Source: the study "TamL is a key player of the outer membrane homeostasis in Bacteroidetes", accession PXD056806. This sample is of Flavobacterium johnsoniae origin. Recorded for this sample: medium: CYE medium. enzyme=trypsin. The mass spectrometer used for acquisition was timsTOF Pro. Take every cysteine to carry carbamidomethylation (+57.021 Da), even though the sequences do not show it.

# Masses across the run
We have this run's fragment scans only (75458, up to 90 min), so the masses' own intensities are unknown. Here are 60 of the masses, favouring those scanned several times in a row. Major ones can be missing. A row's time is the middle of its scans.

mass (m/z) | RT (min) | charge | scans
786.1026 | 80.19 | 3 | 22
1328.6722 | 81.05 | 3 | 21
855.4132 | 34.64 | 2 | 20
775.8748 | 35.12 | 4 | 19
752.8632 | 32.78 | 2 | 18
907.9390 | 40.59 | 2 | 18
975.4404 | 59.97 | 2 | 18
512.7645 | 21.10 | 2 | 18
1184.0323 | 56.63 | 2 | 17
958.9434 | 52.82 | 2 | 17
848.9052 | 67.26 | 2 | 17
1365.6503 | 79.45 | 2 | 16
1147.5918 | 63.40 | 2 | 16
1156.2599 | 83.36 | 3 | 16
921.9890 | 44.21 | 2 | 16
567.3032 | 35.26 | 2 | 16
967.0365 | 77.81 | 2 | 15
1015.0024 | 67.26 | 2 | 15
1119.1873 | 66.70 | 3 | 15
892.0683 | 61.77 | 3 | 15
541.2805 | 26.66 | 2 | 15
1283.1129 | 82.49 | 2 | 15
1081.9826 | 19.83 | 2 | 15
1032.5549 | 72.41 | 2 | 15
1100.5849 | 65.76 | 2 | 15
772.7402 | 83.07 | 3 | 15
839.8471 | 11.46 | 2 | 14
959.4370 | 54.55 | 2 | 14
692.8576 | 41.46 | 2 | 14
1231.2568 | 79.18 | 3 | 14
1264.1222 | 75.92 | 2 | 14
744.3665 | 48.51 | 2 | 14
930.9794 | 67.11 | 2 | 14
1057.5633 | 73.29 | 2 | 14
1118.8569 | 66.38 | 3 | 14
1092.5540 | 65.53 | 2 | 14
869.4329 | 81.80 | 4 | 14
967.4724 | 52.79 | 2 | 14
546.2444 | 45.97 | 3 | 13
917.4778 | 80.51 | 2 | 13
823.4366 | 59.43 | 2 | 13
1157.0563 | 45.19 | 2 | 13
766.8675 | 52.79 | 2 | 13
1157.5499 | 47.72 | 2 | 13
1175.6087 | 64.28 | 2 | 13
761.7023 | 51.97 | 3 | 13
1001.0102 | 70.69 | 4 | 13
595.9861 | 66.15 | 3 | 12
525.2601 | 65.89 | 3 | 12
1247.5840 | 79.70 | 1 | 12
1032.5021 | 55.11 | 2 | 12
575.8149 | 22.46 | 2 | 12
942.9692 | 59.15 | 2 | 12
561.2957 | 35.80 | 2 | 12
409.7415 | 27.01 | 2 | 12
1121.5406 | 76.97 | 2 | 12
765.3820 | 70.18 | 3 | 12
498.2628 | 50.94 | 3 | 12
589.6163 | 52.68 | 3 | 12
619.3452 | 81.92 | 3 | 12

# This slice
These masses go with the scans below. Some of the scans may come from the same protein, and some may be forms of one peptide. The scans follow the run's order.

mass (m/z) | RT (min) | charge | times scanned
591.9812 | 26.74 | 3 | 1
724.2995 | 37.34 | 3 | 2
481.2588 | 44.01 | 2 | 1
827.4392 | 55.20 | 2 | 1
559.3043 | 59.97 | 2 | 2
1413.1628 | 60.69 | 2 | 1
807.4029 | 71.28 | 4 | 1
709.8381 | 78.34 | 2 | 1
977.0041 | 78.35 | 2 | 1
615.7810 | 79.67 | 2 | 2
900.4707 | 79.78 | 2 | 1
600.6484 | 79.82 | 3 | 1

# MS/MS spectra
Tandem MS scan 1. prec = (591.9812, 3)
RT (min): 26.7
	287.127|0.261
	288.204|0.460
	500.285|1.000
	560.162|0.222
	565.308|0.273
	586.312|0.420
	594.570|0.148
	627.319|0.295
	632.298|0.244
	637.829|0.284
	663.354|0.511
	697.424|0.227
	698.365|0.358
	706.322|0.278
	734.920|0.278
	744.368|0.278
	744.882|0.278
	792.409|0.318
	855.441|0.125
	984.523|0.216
Annotated peaks: 288.204 = y2 +LR; 500.285 = y4 +PD; 663.354 = y5 +Y; 627.319 = b6; 855.441 = b8 +ID; 637.829 = b11++ +KQY; 565.308 = y9-H2O++; 586.312 = p-NH3+++
Ranking:
  TGQRPSIDKQYPDLR, highly likely
From: Putative N6-adenine-specific DNA methylase (SAMN05444388_105241, A0A1M7BIS7)

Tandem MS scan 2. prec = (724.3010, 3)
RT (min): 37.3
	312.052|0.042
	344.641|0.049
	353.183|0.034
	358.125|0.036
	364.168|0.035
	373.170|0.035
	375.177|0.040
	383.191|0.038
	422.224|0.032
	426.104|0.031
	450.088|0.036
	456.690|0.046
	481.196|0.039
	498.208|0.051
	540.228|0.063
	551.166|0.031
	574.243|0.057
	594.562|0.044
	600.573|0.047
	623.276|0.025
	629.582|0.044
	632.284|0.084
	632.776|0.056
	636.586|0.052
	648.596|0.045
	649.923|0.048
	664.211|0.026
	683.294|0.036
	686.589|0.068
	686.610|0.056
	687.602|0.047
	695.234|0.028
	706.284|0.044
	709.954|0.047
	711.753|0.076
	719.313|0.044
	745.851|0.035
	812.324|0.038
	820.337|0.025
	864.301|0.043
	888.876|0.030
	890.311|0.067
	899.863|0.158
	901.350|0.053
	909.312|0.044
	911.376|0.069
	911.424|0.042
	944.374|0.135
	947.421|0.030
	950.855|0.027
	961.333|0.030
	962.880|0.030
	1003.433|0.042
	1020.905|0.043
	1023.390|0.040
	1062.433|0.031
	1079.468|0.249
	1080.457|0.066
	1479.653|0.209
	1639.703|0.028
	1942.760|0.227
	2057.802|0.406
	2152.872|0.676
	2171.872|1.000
Annotated peaks: 498.208 = y3 +CYR; 911.376 = y6 +HEF; 1079.468 = y8 +PA; 632.284 = y10++ +PS; 899.863 = y14++; 1942.760 = y16 +GS; 2057.802 = y17 +D; 373.170 = b4; 481.196 = y3-NH3; 1062.433 = y8-NH3; 623.276 = y10-H2O++; 962.880 = y16-H2O++; 1020.905 = y17-NH3++; 890.311 = b8-H2O; 353.183 = PSPA internal; 383.191 = TPSP internal
Ranking:
  IDGSCCNTPSPAHEFCYR, highly likely
From: Ferrochelatase (hemH, A5FLE0)

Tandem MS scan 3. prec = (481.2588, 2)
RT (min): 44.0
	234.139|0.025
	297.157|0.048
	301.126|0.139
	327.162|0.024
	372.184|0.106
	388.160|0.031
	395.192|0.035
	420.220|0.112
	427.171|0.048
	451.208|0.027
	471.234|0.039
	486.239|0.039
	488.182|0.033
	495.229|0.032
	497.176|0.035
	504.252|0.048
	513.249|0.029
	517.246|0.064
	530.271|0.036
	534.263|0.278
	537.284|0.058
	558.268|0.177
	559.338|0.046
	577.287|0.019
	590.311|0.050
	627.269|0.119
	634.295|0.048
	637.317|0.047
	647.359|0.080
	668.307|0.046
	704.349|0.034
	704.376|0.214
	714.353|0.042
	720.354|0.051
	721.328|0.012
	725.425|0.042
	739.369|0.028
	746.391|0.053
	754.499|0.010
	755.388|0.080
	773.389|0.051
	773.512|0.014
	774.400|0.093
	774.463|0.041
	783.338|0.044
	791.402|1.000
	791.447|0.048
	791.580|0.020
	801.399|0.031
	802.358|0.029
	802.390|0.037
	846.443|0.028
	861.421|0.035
Annotated peaks: 420.220 = y3 +WSK; 534.263 = y4 +N; 647.359 = y5 +I; 704.376 = y6 +G; 791.402 = y7 +S; 517.246 = y4-NH3; 773.389 = y7-H2O; 297.157 = b4-H2O; 301.126 = NW internal; 372.184 = SGIN internal; 388.160 = NWS internal; 471.234 = GINW internal
Ranking:
  GISGINWSK, almost certain
From: Putative N6-adenine-specific DNA methylase (SAMN05444388_105241, A0A1M7BIS7)

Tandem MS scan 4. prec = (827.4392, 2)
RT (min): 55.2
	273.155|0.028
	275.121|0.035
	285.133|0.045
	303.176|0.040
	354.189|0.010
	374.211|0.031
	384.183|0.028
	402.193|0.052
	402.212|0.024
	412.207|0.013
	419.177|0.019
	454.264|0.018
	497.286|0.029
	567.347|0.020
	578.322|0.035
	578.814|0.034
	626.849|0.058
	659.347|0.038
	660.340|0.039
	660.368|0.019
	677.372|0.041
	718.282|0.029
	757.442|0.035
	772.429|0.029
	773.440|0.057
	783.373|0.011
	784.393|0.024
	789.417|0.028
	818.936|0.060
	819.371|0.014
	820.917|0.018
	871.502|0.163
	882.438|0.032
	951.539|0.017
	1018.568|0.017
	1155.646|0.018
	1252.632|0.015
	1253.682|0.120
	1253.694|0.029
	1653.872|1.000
Annotated peaks: 303.176 = y3 +GAR; 659.347 = y7; 772.429 = y8 +I; 871.502 = y9 +V; 1018.568 = y10 +F; 1155.646 = y11 +H; 578.322 = y11++; 626.849 = y12++ +P; 677.372 = y13++ +T; 402.193 = b4; 783.373 = b7 +PHF; 882.438 = b8 +V; 1252.632 = b12; 384.183 = b4-H2O; 273.155 = a3; 818.936 = p-NH3++; 1653.872 = p; 497.286 = HFVI internal
Ranking:
  SNVTPHFVIGAEVGAR, almost certain
From: DUF6089 domain-containing protein (SAMN05444388_101220, A0A1M5G1Z7)

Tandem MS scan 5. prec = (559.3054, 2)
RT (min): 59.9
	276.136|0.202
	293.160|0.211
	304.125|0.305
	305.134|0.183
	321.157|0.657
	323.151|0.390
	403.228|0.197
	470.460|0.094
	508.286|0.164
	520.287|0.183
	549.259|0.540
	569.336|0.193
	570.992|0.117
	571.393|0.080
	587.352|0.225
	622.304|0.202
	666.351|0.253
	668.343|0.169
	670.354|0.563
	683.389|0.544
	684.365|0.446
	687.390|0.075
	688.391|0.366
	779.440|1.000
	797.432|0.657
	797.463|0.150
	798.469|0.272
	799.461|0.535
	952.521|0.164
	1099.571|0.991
Annotated peaks: 569.336 = y5; 683.389 = y6 +N; 549.259 = b5; 666.351 = y6-NH3; 779.440 = y7-NH3; 304.125 = b3-H2O
Ranking:
  YTGLNLTAHK, about even
From: DUF3828 domain-containing protein (BKM63_12190, A0A1J7BRI6), if the peptide is right

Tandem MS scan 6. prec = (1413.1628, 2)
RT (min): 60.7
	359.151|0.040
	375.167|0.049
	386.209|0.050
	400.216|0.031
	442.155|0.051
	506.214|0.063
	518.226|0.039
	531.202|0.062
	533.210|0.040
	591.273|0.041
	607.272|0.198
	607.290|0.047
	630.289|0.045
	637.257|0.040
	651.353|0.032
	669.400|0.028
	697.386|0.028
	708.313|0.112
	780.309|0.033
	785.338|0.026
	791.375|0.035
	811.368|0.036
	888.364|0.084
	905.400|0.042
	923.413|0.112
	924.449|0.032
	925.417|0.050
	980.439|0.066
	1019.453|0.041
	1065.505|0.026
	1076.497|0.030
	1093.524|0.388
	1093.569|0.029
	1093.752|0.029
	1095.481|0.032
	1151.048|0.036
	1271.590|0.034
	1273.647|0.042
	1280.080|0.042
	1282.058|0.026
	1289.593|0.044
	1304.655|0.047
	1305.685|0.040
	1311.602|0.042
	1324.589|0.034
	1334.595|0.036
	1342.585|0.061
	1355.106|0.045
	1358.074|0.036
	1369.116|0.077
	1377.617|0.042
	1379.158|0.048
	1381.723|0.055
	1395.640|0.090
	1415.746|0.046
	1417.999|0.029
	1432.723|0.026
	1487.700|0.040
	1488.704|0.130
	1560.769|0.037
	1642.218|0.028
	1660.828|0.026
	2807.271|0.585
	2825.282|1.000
Annotated peaks: none
Ranking: unidentified

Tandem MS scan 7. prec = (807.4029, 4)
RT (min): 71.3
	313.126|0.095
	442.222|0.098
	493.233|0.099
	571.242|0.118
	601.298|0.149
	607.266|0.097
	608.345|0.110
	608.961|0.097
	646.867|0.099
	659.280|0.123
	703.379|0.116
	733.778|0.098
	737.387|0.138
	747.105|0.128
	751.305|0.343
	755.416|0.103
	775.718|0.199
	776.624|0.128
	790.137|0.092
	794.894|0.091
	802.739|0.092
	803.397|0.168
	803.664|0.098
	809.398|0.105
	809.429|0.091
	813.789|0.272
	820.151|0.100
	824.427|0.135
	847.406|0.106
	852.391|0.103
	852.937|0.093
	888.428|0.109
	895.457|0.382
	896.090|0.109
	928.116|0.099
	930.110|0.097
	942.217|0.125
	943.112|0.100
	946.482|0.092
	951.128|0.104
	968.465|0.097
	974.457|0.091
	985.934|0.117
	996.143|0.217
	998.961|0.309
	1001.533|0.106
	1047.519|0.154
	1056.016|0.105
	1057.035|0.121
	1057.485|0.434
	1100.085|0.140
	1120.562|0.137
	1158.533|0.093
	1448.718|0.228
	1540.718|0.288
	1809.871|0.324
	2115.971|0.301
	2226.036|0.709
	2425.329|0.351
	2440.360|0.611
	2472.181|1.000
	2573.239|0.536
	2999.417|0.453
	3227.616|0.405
Annotated peaks: 608.345 = y5; 737.387 = y6 +E; 824.427 = y7 +S; 1809.871 = y15; 2226.036 = y19; 775.718 = y20+++ +V; 2472.181 = y21 +F; 2573.239 = y22 +T; 755.416 = b7; 1001.533 = b9 +FV; 1540.718 = b27++; 1057.485 = y9-H2O
Ranking:
  LLNANQTFVIDSTVHSTYFNHSEFVSQK, highly likely
From: Putative N6-adenine-specific DNA methylase (SAMN05444388_105241, A0A1M7BIS7)

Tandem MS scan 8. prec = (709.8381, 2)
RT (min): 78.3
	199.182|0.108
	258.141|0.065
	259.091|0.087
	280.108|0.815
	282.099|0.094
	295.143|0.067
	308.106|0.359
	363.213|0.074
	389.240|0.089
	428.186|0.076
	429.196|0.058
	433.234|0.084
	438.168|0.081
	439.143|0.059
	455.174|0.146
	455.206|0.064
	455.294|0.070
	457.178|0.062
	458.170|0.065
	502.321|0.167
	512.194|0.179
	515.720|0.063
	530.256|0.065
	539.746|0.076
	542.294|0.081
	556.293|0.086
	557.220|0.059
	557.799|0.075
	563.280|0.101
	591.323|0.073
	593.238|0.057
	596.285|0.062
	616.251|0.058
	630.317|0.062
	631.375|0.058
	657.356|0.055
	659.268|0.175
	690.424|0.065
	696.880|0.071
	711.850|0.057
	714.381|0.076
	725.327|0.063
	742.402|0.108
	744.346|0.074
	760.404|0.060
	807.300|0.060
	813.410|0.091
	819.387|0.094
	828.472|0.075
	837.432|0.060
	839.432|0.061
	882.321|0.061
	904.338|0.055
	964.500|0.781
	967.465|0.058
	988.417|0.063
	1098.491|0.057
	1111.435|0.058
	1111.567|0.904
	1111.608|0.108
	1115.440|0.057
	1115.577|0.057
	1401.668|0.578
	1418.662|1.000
Annotated peaks: 389.240 = y3 +LEK; 502.321 = y4 +I; 631.375 = y5 +E; 760.404 = y6 +E; 964.500 = y8 +GF; 1111.567 = y9 +F; 556.293 = y9++; 308.106 = b2 +CF; 455.174 = b3 +F; 512.194 = b4 +G; 659.268 = b5 +F; 258.141 = y2-H2O; 742.402 = y6-H2O; 280.108 = a2; 1418.662 = p; 259.091 = EE internal; 295.143 = FF internal
Ranking:
  CFFGFEEILEK, almost certain
From: Putative N6-adenine-specific DNA methylase (SAMN05444388_105241, A0A1M7BIS7)

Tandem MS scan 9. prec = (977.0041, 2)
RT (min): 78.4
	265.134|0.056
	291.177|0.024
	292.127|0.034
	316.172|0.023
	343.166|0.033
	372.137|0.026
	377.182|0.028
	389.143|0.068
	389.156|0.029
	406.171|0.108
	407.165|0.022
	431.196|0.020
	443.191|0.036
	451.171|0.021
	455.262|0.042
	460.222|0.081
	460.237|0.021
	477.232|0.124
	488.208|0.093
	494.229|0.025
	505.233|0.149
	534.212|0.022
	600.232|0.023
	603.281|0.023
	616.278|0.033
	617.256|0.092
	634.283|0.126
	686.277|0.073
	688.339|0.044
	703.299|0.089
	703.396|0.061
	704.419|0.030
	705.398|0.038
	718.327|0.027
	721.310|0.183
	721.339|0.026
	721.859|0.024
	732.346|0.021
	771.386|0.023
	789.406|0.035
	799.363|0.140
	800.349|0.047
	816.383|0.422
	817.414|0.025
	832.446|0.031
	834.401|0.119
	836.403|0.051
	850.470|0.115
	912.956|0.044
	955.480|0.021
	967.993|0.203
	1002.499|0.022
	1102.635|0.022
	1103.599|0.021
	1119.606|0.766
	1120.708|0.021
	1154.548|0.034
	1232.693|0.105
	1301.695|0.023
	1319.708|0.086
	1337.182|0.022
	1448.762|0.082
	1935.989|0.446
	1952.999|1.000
Annotated peaks: 477.232 = y5; 703.396 = y7 +IL; 850.470 = y8 +F; 1119.606 = y11 +PAT; 1232.693 = y12 +I; 1319.708 = y13 +S; 1448.762 = y14 +E; 912.956 = y17++ +YNV; 292.127 = b2 +QY; 406.171 = b3 +N; 505.233 = b4 +V; 634.283 = b5 +E; 721.310 = b6 +S; 834.401 = b7 +I; 1002.499 = b9 +PA; 832.446 = y8-H2O; 1301.695 = y13-H2O; 389.143 = b3-NH3; 488.208 = b4-NH3; 616.278 = b5-H2O; 617.256 = b5-NH3; 703.299 = b6-H2O; 816.383 = b7-H2O; 967.993 = p-H2O++; 1952.999 = p; 377.182 = YNV internal
Ranking:
  QYNVESIPATFILDASGK, almost certain
From: Thiol:disulfide interchange protein (BKM63_21270, A0A1J7CJW6)

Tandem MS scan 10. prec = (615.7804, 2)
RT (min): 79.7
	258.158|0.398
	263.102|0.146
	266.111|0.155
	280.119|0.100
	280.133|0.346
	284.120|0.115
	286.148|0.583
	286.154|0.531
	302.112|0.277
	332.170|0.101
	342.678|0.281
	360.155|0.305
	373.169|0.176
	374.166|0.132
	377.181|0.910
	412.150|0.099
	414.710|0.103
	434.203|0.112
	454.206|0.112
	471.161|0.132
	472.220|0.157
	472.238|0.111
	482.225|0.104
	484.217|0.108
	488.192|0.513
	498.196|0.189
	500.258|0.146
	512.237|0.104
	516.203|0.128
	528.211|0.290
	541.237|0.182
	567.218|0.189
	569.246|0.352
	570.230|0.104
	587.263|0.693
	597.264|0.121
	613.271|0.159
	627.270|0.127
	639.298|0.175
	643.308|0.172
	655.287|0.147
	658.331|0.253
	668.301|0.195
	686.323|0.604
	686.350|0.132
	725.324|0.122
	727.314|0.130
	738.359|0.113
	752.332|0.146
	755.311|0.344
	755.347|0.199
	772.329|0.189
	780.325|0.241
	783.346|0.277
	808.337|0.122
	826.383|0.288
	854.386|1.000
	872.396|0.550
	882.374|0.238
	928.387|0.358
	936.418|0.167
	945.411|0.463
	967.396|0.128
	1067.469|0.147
Annotated peaks: none
Ranking: not identified

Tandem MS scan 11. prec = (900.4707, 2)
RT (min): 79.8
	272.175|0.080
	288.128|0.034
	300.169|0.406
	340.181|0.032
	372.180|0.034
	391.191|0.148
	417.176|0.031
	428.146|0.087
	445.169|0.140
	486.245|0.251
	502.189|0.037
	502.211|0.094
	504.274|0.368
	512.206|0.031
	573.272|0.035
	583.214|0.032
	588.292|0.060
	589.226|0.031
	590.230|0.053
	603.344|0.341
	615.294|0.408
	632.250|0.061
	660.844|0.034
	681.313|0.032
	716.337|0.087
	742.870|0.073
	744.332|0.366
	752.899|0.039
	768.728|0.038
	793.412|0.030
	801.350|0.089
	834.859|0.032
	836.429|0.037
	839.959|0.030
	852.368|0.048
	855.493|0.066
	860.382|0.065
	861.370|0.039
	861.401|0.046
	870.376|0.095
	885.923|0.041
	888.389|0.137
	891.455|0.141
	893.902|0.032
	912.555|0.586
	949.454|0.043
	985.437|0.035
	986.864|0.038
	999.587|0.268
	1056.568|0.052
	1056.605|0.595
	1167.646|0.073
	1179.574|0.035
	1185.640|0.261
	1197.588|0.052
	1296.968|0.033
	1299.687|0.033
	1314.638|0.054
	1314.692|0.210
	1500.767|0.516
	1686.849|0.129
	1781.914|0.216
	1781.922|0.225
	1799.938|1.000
Annotated peaks: 391.191 = y3 +SER; 504.274 = y4 +L; 603.344 = y5 +V; 912.555 = y8 +PLV; 999.587 = y9 +S; 1056.605 = y10 +G; 1185.640 = y11 +E; 1314.692 = y12 +E; 1500.767 = y13 +W; 1686.849 = y14 +W; 300.169 = b2 +IW; 486.245 = b3 +W; 615.294 = b4 +E; 744.332 = b5 +E; 801.350 = b6 +G; 888.389 = b7 +S; 985.437 = b8 +P; 1197.588 = b10 +LV; 1167.646 = y11-H2O; 870.376 = b7-H2O; 1179.574 = b10-H2O; 272.175 = a2; 716.337 = a5; 891.455 = p-H2O++; 1799.938 = p; 445.169 = WEE internal; 502.189 = WEEG internal
Ranking:
  IWWEEGSPLVVLSER, almost certain
From: Ferrochelatase (hemH, A5FLE0)

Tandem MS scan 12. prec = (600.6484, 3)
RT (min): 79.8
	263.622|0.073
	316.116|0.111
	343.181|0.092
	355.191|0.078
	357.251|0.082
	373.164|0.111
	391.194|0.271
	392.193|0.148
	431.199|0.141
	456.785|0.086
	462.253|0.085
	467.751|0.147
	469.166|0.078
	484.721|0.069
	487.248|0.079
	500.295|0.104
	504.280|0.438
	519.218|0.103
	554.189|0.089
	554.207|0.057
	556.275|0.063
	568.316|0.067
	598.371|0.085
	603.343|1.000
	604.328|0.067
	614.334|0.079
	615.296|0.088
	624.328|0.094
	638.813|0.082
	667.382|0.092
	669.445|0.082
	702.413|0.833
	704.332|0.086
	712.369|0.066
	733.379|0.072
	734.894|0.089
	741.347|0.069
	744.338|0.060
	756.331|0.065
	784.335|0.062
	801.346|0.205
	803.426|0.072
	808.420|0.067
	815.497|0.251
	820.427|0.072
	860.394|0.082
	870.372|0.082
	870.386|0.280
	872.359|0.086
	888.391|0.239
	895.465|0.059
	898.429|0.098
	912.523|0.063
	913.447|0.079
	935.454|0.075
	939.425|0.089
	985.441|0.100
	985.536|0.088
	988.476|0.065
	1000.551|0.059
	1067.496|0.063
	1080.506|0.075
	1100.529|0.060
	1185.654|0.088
Same neutral mass as scan 11, at another charge and at about the same time. Shared peaks include that scan's b5, b6, b7, b8, y3, y4, y5 and y11.
Annotated peaks: 391.194 = y3 +SER; 504.280 = y4 +L; 603.343 = y5 +V; 702.413 = y6 +V; 815.497 = y7 +L; 456.785 = y8++ +P; 500.295 = y9++ +S; 1185.654 = y11 +EG; 615.296 = b4; 744.338 = b5 +E; 801.346 = b6 +G; 888.391 = b7 +S; 985.441 = b8 +P; 487.248 = y4-NH3; 870.372 = b7-H2O; 1080.506 = b9-H2O; 860.394 = a7; 316.116 = EEG internal; 373.164 = WW internal
Ranking:
  IWWEEGSPLVVLSER, almost certain
From: Ferrochelatase (hemH, A5FLE0)

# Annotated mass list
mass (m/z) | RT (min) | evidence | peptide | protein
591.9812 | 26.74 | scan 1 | TGQRPSIDKQYPDLR | Putative N6-adenine-specific DNA methylase (A0A1M7BIS7)
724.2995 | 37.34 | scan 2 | IDGSCCNTPSPAHEFCYR | hemH
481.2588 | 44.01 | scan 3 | GISGINWSK | Putative N6-adenine-specific DNA methylase (A0A1M7BIS7)
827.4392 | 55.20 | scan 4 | SNVTPHFVIGAEVGAR | DUF6089 domain-containing protein (A0A1M5G1Z7)
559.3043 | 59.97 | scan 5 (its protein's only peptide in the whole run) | YTGLNLTAHK (uncertain) | DUF3828 domain-containing protein (A0A1J7BRI6), if the peptide is right (rests on one peptide)
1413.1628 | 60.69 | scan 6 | unknown | -
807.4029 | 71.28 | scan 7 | LLNANQTFVIDSTVHSTYFNHSEFVSQK | Putative N6-adenine-specific DNA methylase (A0A1M7BIS7)
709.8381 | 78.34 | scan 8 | CFFGFEEILEK | Putative N6-adenine-specific DNA methylase (A0A1M7BIS7)
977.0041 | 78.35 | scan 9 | QYNVESIPATFILDASGK | Thiol:disulfide interchange protein (A0A1J7CJW6)
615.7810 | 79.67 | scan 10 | unknown | -
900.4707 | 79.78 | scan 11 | IWWEEGSPLVVLSER | hemH
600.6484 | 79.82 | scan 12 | IWWEEGSPLVVLSER | hemH

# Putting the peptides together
- Scans 1, 3, 7 and 8: 4 peptides of Putative N6-adenine-specific DNA methylase (SAMN05444388_105241, A0A1M7BIS7). These scans cover residues 11-21, 78-114 and 127-141 of its 387 residues.
- Scans 2, 11 and 12: 2 peptides of Ferrochelatase (hemH, A5FLE0). These scans cover residues 64-78 and 207-224 of its 337 residues.